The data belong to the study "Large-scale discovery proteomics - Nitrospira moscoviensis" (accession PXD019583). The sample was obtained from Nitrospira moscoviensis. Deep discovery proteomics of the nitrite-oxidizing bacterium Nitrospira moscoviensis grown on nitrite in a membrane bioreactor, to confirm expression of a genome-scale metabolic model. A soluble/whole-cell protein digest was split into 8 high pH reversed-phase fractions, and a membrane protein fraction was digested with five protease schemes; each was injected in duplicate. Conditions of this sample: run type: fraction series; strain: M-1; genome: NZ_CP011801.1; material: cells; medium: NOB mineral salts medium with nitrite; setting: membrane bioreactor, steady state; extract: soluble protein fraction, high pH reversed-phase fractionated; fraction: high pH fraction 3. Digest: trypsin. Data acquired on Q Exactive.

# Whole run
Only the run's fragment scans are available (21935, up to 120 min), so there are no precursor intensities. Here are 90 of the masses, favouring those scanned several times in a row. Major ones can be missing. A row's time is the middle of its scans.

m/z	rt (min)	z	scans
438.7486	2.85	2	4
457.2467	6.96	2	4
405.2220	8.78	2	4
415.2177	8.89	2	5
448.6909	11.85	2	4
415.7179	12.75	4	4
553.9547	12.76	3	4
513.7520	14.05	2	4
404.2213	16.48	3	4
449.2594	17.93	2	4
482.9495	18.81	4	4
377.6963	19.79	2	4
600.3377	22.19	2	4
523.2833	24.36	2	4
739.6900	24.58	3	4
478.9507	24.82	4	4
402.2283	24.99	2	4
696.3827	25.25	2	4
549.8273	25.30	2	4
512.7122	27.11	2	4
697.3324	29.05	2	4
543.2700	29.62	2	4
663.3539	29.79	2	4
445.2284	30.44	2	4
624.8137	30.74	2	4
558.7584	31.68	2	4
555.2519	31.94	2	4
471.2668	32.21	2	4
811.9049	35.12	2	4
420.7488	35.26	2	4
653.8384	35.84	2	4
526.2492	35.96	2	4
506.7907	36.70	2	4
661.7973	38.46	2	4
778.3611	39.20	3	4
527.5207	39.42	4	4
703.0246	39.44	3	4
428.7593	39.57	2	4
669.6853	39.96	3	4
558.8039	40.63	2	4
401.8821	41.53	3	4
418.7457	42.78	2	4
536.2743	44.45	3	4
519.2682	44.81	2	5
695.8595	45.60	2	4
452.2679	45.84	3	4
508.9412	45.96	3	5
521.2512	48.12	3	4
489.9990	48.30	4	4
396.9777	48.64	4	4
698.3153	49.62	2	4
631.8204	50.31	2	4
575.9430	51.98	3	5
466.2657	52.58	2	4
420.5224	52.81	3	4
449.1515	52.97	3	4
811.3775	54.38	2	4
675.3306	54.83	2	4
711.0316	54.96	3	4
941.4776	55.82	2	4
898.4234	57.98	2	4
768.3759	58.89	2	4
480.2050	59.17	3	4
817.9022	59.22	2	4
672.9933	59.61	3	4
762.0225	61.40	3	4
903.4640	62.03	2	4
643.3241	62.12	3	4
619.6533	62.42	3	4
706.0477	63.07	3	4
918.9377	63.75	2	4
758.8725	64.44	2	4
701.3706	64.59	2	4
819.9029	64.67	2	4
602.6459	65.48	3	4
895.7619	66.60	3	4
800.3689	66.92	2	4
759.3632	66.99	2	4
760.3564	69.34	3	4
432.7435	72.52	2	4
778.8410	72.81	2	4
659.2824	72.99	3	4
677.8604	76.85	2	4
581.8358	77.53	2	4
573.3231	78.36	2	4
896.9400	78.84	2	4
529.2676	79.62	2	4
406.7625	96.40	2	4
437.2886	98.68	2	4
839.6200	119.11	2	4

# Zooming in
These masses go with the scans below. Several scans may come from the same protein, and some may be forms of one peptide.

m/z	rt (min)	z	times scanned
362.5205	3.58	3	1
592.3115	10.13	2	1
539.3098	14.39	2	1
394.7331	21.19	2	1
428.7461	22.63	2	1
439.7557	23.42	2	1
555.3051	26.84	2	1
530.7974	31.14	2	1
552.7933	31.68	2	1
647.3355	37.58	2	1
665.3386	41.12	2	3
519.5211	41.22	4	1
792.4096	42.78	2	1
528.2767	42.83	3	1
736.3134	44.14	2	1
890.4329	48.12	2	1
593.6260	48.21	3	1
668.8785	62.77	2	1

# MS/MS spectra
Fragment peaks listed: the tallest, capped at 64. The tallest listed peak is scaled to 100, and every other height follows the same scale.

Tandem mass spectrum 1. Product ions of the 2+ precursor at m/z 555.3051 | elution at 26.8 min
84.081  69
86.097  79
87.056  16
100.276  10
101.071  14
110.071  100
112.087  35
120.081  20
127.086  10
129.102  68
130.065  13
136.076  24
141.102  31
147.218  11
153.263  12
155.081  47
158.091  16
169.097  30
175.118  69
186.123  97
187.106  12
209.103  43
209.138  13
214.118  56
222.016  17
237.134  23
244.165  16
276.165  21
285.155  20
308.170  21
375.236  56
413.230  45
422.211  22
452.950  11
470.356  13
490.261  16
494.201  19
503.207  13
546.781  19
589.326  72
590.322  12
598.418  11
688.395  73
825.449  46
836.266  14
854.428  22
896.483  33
Assignment: NVAHVVDLSR
P(correct): 0.99
Alternative assignments: -
Peak identities:
- 175.12: y(1)
- 375.24: y(3)
- 490.26: y(4)
- 589.33: y(5)
- 688.40: y(6)
- 825.45: y(7)
- 413.23: y(7)^2+
- 896.48: y(8)
- 214.12: b(2)
- 285.16: b(3)
- 422.21: b(4)
- 158.09: y(1)-NH3
- 87.06: a(1)
- 186.12: a(2)
- 209.10: AH internal
- 209.14: HV-CO internal
- 237.13: HV internal
- 308.17: VAH internal
- 86.10: imm L/I
- 110.07: imm H
- 112.09: imm R-NH3

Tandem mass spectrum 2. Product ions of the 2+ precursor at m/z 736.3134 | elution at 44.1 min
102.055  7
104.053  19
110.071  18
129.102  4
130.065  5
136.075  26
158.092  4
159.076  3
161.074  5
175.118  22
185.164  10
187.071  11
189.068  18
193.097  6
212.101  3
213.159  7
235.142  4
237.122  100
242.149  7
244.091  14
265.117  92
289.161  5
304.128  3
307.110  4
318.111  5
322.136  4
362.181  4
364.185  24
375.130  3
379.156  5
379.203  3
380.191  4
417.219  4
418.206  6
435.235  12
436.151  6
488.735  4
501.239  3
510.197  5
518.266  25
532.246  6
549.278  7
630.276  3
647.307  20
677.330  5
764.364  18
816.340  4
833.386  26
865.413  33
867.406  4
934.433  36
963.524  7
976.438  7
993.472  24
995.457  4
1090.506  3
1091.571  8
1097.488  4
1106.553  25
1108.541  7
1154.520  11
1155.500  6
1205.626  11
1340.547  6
Assignment: MGEGYTWETQNR
P(correct): 0.99
Alternative assignments: -
Peak identities:
- 175.12: y(1)
- 289.16: y(2)
- 417.22: y(3)
- 518.27: y(4)
- 647.31: y(5)
- 833.39: y(6)
- 934.43: y(7)
- 1097.49: y(8)
- 1154.52: y(9)
- 189.07: b(2)
- 318.11: b(3)
- 375.13: b(4)
- 158.09: y(1)-NH3
- 501.24: y(4)-NH3
- 630.28: y(5)-NH3
- 161.07: a(2)
- 244.09: GEG internal
- 304.13: GYT-H2O internal
- 322.14: GYT internal
- 102.06: imm E
- 104.05: imm M
- 136.08: imm Y
Further peaks fit a co-eluting peptide: TYVLQTSQNPYR [z=2] - b(2) 265.12, b(3) 364.19, y(3) 435.24, y(4) 549.28, y(5) 677.33, y(6) 764.36, y(7) 865.41, y(8) 993.47, y(9) 1106.55, y(10) 1205.63

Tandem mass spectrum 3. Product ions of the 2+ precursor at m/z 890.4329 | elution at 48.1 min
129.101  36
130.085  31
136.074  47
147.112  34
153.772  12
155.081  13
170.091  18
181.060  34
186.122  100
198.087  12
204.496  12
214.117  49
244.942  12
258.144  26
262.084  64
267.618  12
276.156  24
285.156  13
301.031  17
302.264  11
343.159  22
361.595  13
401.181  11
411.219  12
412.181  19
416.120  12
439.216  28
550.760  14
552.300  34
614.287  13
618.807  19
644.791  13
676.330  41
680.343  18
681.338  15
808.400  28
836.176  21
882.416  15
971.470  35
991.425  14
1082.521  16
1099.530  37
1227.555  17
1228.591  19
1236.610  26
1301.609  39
Assignment: NVESLHQYQQLYEK via the M+1 peak
P(correct): 0.99
Alternative assignments: -
Peak identities:
- 147.11: y(1)
- 276.16: y(2)
- 439.22: y(3)
- 552.30: y(4)
- 1236.61: y(9)
- 618.81: y(9)^2+
- 214.12: b(2)
- 343.16: b(3)
- 680.34: b(6)
- 808.40: b(7)
- 971.47: b(8)
- 1099.53: b(9)
- 1227.56: b(10)
- 614.29: b(10)^2+
- 129.10: y(1)-H2O
- 130.09: y(1)-NH3
- 258.14: y(2)-H2O
- 1082.52: y(8)-NH3
- 412.18: b(4)-H2O
- 186.12: a(2)
- 136.07: imm Y

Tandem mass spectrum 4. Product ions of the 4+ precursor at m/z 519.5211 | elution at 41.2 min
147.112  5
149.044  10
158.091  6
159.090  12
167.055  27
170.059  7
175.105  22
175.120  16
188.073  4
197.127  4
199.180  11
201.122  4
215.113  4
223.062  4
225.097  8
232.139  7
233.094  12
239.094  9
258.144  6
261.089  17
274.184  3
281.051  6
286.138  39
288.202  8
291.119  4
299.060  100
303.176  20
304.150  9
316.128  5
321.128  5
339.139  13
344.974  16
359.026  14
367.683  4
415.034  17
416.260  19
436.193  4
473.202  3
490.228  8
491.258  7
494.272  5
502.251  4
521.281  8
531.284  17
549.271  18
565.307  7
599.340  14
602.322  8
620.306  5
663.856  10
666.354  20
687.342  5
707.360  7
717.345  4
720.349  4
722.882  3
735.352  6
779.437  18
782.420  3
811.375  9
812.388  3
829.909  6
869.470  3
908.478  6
Assignment: KTGGFEQETARPAVADLAGR via the M+1 peak
P(correct): 0.99
Alternative assignments: -
Peak identities:
- 175.12: y(1)
- 232.14: y(2)
- 303.18: y(3)
- 416.26: y(4)
- 531.28: y(5)
- 602.32: y(6)
- 869.47: y(9)
- 599.34: y(12)^2+
- 663.86: y(13)^2+
- 491.26: b(5)
- 620.31: b(6)
- 687.34: b(13)^2+
- 829.91: b(16)^2+
- 158.09: y(1)-NH3
- 215.11: y(2)-NH3
- 286.14: VAD internal

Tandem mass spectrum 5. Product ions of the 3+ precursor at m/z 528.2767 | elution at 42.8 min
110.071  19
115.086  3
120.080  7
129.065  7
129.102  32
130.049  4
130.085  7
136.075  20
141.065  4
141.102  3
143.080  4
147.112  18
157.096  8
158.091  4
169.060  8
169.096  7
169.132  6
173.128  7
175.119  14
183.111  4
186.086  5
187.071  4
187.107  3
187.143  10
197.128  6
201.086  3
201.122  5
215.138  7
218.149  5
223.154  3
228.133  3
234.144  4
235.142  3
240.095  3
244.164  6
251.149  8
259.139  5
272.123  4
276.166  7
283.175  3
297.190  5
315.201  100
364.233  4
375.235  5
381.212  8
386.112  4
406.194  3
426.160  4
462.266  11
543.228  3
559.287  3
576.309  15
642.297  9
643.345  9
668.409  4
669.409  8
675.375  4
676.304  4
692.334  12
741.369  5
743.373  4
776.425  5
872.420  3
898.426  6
Assignment: EGEQLHLTVNSVTR
P(correct): 0.99
Alternative assignments: -
Peak identities:
- 175.12: y(1)
- 276.17: y(2)
- 375.24: y(3)
- 462.27: y(4)
- 576.31: y(5)
- 675.38: y(6)
- 776.43: y(7)
- 187.07: b(2)
- 158.09: y(1)-NH3
- 259.14: y(2)-NH3
- 559.29: y(5)-NH3
- 169.06: b(2)-H2O
- 426.16: b(4)-H2O
- 676.30: b(6)-H2O
- 364.23: LHL internal
- 110.07: imm H

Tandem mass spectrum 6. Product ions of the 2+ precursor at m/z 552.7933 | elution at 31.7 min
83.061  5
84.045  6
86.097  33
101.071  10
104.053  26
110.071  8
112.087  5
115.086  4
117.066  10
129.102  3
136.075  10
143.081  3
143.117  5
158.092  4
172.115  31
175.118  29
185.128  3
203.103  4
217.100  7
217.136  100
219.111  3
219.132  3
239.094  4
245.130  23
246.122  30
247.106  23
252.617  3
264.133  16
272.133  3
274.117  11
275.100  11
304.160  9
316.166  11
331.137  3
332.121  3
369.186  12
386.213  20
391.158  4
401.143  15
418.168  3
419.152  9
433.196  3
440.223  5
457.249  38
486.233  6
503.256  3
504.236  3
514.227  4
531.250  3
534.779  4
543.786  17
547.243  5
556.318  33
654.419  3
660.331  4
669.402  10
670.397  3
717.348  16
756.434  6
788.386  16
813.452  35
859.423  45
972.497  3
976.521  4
Assignment: QYGSLVAPNR
P(correct): 0.99
Alternative assignments: -
Peak identities:
- 175.12: y(1)
- 386.21: y(3)
- 457.25: y(4)
- 556.32: y(5)
- 669.40: y(6)
- 756.43: y(7)
- 813.45: y(8)
- 976.52: y(9)
- 158.09: y(1)-NH3
- 272.13: y(2)-NH3
- 369.19: y(3)-NH3
- 440.22: y(4)-NH3
- 274.12: b(2)-H2O
- 275.10: b(2)-NH3
- 331.14: b(3)-H2O
- 332.12: b(3)-NH3
- 418.17: b(4)-H2O
- 419.15: b(4)-NH3
- 531.25: b(5)-H2O
- 101.07: a(1)
- 264.13: a(2)
- 543.79: parent-H2O^2+
- 84.05: imm Q-NH3
- 86.10: imm L/I
- 112.09: imm R-NH3
- 136.08: imm Y
Further peaks fit a co-eluting peptide: MIAAGLNEER [z=2] - b(2) 245.13, y(2) 304.16, b(3) 316.17, y(4) 547.24, y(5) 660.33, y(6) 717.35, y(7) 788.39, y(8) 859.42

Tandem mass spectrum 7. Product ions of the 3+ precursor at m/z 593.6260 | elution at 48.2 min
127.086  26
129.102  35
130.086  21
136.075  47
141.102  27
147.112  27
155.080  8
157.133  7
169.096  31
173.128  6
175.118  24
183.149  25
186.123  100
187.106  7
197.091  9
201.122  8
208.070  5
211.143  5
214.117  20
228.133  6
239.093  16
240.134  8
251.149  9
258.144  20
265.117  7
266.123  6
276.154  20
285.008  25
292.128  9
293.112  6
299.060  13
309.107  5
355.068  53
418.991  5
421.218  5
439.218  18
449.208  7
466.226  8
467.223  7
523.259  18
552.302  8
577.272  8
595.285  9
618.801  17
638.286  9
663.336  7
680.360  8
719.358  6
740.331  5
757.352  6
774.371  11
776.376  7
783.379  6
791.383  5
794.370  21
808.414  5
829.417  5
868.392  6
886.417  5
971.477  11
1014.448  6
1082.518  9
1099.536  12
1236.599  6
Assignment: NVESLHQYQQLYEK
P(correct): 0.99
Alternative assignments: -
Peak identities:
- 147.11: y(1)
- 276.15: y(2)
- 439.22: y(3)
- 552.30: y(4)
- 680.36: y(5)
- 808.41: y(6)
- 1236.60: y(9)
- 618.80: y(9)^2+
- 783.38: y(12)^2+
- 214.12: b(2)
- 129.10: y(1)-H2O
- 130.09: y(1)-NH3
- 258.14: y(2)-H2O
- 663.34: y(5)-NH3
- 1082.52: y(8)-NH3
- 774.37: y(12)-H2O^2+
- 197.09: b(2)-NH3
- 186.12: a(2)
- 173.13: SL-CO internal
- 201.12: SL internal
- 251.15: LH internal
- 265.12: YE-CO internal
- 266.12: HQ internal
- 292.13: QY internal
- 293.11: YE internal
- 467.22: ESLH internal
- 136.08: imm Y

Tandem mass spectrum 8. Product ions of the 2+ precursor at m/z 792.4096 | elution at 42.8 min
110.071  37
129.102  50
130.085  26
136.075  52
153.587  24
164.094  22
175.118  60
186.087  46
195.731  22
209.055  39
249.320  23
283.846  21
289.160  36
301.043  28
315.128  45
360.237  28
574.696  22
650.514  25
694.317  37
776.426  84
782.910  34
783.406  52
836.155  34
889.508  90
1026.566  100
Assignment: EGEQLHLTVNSVTR via the M+1 peak
P(correct): 0.85
Alternative assignments: -
Peak identities:
- 175.12: y(1)
- 776.43: y(7)
- 889.51: y(8)
- 1026.57: y(9)
- 694.32: b(6)
- 782.91: parent-H2O^2+
- 783.41: parent-NH3^2+
- 315.13: GEQ internal
- 110.07: imm H

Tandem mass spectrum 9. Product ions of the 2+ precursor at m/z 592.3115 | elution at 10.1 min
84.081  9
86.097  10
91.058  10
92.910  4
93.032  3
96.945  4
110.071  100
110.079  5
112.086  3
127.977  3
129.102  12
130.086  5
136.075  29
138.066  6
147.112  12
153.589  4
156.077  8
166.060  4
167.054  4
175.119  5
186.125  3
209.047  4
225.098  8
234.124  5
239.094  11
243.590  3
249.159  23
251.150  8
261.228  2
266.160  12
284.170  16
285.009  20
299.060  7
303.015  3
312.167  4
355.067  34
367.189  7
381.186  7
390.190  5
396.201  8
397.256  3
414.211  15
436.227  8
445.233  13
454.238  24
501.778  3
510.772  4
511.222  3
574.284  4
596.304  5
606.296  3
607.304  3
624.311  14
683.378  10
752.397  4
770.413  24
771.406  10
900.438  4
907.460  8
Assignment: YLHSTGQLHK
P(correct): 0.99
Alternative assignments: -
Peak identities:
- 147.11: y(1)
- 284.17: y(2)
- 397.26: y(3)
- 683.38: y(6)
- 770.41: y(7)
- 907.46: y(8)
- 454.24: y(8)^2+
- 414.21: b(3)
- 129.10: y(1)-H2O
- 130.09: y(1)-NH3
- 266.16: y(2)-H2O
- 752.40: y(7)-H2O
- 445.23: y(8)-H2O^2+
- 501.78: y(9)-H2O^2+
- 396.20: b(3)-H2O
- 249.16: a(2)
- 225.10: HS internal
- 251.15: LH internal
- 436.23: GQLH internal
- 84.08: imm K-NH3
- 86.10: imm L/I
- 110.07: imm H
- 136.08: imm Y

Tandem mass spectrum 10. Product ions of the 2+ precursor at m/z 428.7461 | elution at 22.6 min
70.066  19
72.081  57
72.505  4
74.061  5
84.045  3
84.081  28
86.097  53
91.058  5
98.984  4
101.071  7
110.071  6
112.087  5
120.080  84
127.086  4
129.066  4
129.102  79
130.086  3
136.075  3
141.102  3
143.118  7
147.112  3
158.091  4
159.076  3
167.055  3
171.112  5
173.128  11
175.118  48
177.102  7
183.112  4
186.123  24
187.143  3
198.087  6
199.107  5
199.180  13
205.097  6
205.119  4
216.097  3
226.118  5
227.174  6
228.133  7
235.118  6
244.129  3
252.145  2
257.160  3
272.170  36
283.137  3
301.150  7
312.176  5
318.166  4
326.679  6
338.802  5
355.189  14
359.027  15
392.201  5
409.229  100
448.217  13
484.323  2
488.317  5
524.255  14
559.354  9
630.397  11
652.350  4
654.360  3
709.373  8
Assignment: IIVSGDPR
P(correct): 0.75
Alternative assignments: -
Peak identities:
- 175.12: y(1)
- 272.17: y(2)
- 227.17: b(2)
- 158.09: y(1)-NH3
- 199.18: a(2)
- 226.12: VSG-H2O internal
- 244.13: VSG internal
- 70.07: imm P
- 72.08: imm V
- 86.10: imm L/I
- 112.09: imm R-NH3
Further peaks fit a co-eluting peptide: GAVAATIVR [z=2] - b(2) 129.07, b(3) 228.13, y(4) 488.32, y(5) 559.35, y(6) 630.40

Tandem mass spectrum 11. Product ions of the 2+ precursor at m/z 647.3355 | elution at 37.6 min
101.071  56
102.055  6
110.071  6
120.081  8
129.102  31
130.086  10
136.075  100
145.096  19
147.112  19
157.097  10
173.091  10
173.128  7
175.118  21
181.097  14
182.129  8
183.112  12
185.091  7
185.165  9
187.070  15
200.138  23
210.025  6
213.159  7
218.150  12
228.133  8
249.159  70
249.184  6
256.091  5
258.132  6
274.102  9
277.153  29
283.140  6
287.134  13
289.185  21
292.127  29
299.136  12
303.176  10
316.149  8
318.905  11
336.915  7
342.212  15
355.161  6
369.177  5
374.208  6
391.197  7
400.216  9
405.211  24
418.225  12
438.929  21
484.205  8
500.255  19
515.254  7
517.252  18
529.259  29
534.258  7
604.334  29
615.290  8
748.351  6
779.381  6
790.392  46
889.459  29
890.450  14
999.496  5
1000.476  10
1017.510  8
Assignment: IYQVGESVEAAK
P(correct): 0.99
Alternative assignments: -
Peak identities:
- 147.11: y(1)
- 218.15: y(2)
- 289.19: y(3)
- 418.23: y(4)
- 604.33: y(6)
- 790.39: y(8)
- 889.46: y(9)
- 1017.51: y(10)
- 277.15: b(2)
- 405.21: b(3)
- 129.10: y(1)-H2O
- 130.09: y(1)-NH3
- 200.14: y(2)-H2O
- 400.22: y(4)-H2O
- 999.50: y(10)-H2O
- 1000.48: y(10)-NH3
- 500.26: y(10)-H2O^2+
- 249.16: a(2)
- 157.10: VG internal
- 187.07: GE internal
- 228.13: QV internal
- 256.09: GES-H2O internal
- 274.10: GES internal
- 292.13: YQ internal
- 316.15: ESV internal
- 391.20: YQV internal
- 101.07: imm Q
- 102.06: imm E
- 136.08: imm Y

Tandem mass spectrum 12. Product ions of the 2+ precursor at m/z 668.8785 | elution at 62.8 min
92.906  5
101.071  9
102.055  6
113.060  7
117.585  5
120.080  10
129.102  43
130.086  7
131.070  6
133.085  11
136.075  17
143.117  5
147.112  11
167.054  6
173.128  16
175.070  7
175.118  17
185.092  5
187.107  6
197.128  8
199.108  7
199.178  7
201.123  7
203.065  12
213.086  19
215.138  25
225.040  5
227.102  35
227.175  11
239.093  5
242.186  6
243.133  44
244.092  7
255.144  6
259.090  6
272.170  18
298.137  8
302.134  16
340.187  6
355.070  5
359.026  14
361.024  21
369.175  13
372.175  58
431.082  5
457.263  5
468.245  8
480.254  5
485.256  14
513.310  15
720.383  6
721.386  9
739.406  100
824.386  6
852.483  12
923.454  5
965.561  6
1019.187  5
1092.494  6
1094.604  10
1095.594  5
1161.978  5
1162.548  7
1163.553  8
Assignment: IEELIPEAAVPR
P(correct): 0.90
Alternative assignments: -
Peak identities:
- 175.12: y(1)
- 272.17: y(2)
- 513.31: y(5)
- 739.41: y(7)
- 852.48: y(8)
- 965.56: y(9)
- 1094.60: y(10)
- 243.13: b(2)
- 372.18: b(3)
- 485.26: b(4)
- 255.14: y(2)-NH3
- 721.39: y(7)-H2O
- 215.14: a(2)
- 457.26: a(4)
- 197.13: VP internal
- 199.11: PE-CO internal
- 199.18: LI-CO internal
- 227.10: PE internal
- 227.18: LI internal
- 259.09: EE internal
- 298.14: PEA internal
- 340.19: IPE internal
- 369.18: PEAA internal
- 468.25: PEAAV internal
- 102.06: imm E

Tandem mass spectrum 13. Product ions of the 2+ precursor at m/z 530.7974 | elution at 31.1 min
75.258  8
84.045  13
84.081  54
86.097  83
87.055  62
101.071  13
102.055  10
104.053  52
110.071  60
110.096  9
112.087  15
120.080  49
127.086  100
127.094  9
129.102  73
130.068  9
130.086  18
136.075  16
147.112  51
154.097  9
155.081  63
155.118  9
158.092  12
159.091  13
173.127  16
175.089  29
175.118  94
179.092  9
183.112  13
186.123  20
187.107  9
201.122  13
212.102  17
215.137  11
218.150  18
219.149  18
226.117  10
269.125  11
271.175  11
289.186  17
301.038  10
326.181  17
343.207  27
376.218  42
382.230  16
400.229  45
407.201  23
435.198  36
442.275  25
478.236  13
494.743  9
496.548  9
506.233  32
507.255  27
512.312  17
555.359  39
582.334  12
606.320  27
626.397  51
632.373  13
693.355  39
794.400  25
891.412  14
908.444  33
Assignment: [Gln->pyro-Glu]-QVSHAIVPAR
P(correct): 0.99
Alternative assignments: -
Peak identities:
- 175.12: y(1)
- 343.21: y(3)
- 442.28: y(4)
- 555.36: y(5)
- 626.40: y(6)
- 382.23: y(7)^2+
- 435.20: b(4)
- 506.23: b(5)
- 158.09: y(1)-NH3
- 326.18: y(3)-NH3
- 84.05: a(1)
- 183.11: a(2)
- 407.20: a(4)
- 478.24: a(5)
- 86.10: imm L/I
- 101.07: imm Q
- 110.07: imm H
- 112.09: imm R-NH3

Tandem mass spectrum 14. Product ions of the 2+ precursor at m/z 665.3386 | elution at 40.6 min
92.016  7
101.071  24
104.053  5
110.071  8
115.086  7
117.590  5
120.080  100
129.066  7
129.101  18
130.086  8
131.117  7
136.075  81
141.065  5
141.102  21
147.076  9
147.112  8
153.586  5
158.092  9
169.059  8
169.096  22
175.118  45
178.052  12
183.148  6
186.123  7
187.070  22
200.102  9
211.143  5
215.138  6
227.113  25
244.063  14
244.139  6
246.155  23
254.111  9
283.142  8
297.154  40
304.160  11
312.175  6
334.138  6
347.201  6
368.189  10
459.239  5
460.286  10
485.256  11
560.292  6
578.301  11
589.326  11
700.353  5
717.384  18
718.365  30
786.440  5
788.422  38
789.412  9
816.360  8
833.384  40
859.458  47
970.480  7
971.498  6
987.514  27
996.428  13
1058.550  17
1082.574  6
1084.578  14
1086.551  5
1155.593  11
Assignment: SSPAQAAQELTAR
P(correct): 0.99
Alternative assignments: -
Peak identities:
- 175.12: y(1)
- 246.16: y(2)
- 347.20: y(3)
- 460.29: y(4)
- 589.33: y(5)
- 717.38: y(6)
- 788.42: y(7)
- 859.46: y(8)
- 987.51: y(9)
- 1058.55: y(10)
- 1155.59: y(11)
- 578.30: y(11)^2+
- 158.09: y(1)-NH3
- 700.35: y(6)-NH3
- 970.48: y(9)-NH3
- 485.26: y(9)-H2O^2+
- 254.11: b(3)-H2O
- 147.08: a(2)
- 297.15: PAQ internal
- 368.19: PAQA internal
- 101.07: imm Q

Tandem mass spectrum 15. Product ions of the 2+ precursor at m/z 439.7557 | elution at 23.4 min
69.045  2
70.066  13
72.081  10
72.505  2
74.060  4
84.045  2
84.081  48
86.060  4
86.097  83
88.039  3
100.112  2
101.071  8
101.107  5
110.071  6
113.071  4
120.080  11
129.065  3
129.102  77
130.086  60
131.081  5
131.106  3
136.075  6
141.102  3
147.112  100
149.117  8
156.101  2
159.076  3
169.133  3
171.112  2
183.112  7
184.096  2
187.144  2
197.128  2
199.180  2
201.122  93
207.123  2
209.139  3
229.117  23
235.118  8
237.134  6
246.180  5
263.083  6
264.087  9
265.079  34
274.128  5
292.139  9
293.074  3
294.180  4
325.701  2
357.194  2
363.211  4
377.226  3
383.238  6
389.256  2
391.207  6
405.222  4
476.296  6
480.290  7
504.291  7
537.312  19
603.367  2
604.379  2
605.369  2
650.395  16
Assignment: DLLGPHVK
P(correct): 0.99
Alternative assignments: -
Peak identities:
- 147.11: y(1)
- 246.18: y(2)
- 383.24: y(3)
- 480.29: y(4)
- 537.31: y(5)
- 650.40: y(6)
- 325.70: y(6)^2+
- 229.12: b(2)
- 129.10: y(1)-H2O
- 130.09: y(1)-NH3
- 88.04: a(1)
- 201.12: a(2)
- 171.11: LG internal
- 207.12: PH-CO internal
- 209.14: HV-CO internal
- 235.12: PH internal
- 237.13: HV internal
- 292.14: GPH internal
- 391.21: GPHV internal
- 405.22: LGPH internal
- 70.07: imm P
- 72.08: imm V
- 84.08: imm K-NH3
- 86.10: imm L/I
- 101.11: imm K
- 110.07: imm H

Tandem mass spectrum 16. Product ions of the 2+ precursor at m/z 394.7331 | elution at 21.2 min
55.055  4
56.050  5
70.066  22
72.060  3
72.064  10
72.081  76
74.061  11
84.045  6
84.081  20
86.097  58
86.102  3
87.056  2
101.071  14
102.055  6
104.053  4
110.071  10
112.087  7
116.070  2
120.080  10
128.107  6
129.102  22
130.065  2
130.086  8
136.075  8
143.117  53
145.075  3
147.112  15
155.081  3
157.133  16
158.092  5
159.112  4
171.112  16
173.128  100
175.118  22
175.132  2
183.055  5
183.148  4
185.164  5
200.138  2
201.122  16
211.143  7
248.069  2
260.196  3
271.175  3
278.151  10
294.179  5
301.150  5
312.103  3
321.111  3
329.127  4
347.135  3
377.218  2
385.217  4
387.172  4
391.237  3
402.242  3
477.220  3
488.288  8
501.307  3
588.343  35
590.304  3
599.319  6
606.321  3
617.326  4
Assignment: TVSVNIR
P(correct): 0.90
Alternative assignments: -
Peak identities:
- 175.12: y(1)
- 402.24: y(3)
- 501.31: y(4)
- 588.34: y(5)
- 201.12: b(2)
- 158.09: y(1)-NH3
- 271.18: y(2)-NH3
- 385.22: y(3)-NH3
- 74.06: a(1)
- 173.13: a(2)
- 301.15: SVN internal
- 72.08: imm V
- 86.10: imm L/I
- 87.06: imm N
- 112.09: imm R-NH3

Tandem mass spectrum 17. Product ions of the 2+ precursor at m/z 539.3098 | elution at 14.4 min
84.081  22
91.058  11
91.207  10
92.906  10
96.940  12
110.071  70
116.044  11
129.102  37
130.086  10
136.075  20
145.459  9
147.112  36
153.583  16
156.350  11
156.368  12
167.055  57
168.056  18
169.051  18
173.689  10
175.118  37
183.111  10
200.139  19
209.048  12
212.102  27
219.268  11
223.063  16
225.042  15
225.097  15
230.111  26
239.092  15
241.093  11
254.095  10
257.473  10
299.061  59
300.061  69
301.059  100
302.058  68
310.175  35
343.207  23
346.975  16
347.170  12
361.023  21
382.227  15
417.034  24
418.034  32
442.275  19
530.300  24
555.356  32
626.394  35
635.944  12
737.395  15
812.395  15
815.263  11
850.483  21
Against scan 13, the neutral mass is about 17.02 Da heavier. Recurring here: scan 13's y(1), y(3), y(4), y(5), y(6) and y(7)^2+.
Assignment: QVSHAIVPAR
P(correct): 0.99
Alternative assignments: -
Peak identities:
- 175.12: y(1)
- 343.21: y(3)
- 442.28: y(4)
- 555.36: y(5)
- 626.39: y(6)
- 382.23: y(7)^2+
- 850.48: y(8)
- 200.14: a(2)
- 530.30: parent-H2O^2+
- 110.07: imm H

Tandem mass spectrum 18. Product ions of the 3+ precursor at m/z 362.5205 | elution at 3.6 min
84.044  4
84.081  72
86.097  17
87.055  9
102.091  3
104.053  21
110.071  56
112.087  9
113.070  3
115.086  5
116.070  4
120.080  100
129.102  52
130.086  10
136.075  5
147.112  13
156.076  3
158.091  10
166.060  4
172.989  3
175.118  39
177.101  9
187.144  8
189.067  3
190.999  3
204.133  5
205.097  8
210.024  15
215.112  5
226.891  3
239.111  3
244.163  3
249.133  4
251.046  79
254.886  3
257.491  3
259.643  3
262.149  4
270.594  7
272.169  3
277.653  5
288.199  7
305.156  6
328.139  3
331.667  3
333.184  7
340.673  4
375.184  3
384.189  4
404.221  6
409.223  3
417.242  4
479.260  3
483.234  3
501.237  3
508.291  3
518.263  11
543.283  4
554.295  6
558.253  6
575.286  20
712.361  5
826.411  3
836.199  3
Assignment: MKNSAHELR
P(correct): 0.98
Alternative assignments: -
Peak identities:
- 175.12: y(1)
- 288.20: y(2)
- 417.24: y(3)
- 554.30: y(4)
- 277.65: y(4)^2+
- 712.36: y(6)
- 826.41: y(7)
- 158.09: y(1)-NH3
- 84.04: imm E-H2O
- 84.08: imm K-NH3
- 86.10: imm L/I
- 87.06: imm N
- 104.05: imm M
- 110.07: imm H
- 112.09: imm R-NH3
Further peaks fit a co-eluting peptide: FGNAASR [z=2] - b(2) 205.10, y(2) 262.15, y(3) 333.18, y(4) 404.22, y(5) 518.26, y(6) 575.29

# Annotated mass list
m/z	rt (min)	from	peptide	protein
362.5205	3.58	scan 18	MKNSAHELR	alaS
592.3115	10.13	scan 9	YLHSTGQLHK	Glucose-6-phosphate isomerase (A0A0K2G769)
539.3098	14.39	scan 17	QVSHAIVPAR	Glucose-6-phosphate isomerase (A0A0K2G769)
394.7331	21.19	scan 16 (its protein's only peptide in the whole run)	TVSVNIR	zraR (rests on one peptide)
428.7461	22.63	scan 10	IIVSGDPR (uncertain)	DNA2/NAM7 helicase helicase domain-containing protein (A0A0K2G6J9), if the peptide is right
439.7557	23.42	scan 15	DLLGPHVK	alaS
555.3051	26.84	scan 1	NVAHVVDLSR	Glycosyltransferase RgtA/B/C/D-like domain-containing protein (A0A0K2GGM0)
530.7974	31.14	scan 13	[Gln->pyro-Glu]-QVSHAIVPAR	Glucose-6-phosphate isomerase (A0A0K2G769)
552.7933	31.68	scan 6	QYGSLVAPNR	alaS
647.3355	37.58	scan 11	IYQVGESVEAAK	Glycosyltransferase RgtA/B/C/D-like domain-containing protein (A0A0K2GGM0)
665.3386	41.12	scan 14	SSPAQAAQELTAR	Glucose-6-phosphate isomerase (A0A0K2G769)
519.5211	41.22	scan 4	KTGGFEQETARPAVADLAGR via the M+1 peak	alaS
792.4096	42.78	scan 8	EGEQLHLTVNSVTR via the M+1 peak	alaS
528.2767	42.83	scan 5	EGEQLHLTVNSVTR	alaS
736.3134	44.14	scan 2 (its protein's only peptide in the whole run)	MGEGYTWETQNR	cobO (rests on one peptide)
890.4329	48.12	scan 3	NVESLHQYQQLYEK via the M+1 peak	DNA2/NAM7 helicase helicase domain-containing protein (A0A0K2G6J9)
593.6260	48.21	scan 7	NVESLHQYQQLYEK	DNA2/NAM7 helicase helicase domain-containing protein (A0A0K2G6J9)
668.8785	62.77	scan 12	IEELIPEAAVPR	DNA2/NAM7 helicase helicase domain-containing protein (A0A0K2G6J9)

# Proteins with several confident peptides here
- Scans 1 and 11: 2 peptides of Glycosyltransferase RgtA/B/C/D-like domain-containing protein (NITMOv2_3375, A0A0K2GGM0). These scans cover residues 440-449 and 537-548 of its 550 residues.
- Scans 3, 7 and 12: 2 peptides of DNA2/NAM7 helicase helicase domain-containing protein (NITMOv2_0128, A0A0K2G6J9). These scans cover residues 330-343 and 359-370 of its 485 residues. Scan 10 may belong here too.
- Scans 4, 5, 6, 8, 15 and 18: 5 peptides of Alanine--tRNA ligase (alaS, A0A0K2GD80). These scans cover residues 1-9, 433-452, 545-558 and 577-594 of its 877 residues.
- Scans 9, 13, 14 and 17: 3 peptides of Glucose-6-phosphate isomerase (NITMOv2_0275, A0A0K2G769). These scans cover residues 124-133, 406-418 and 464-473 of its 564 residues.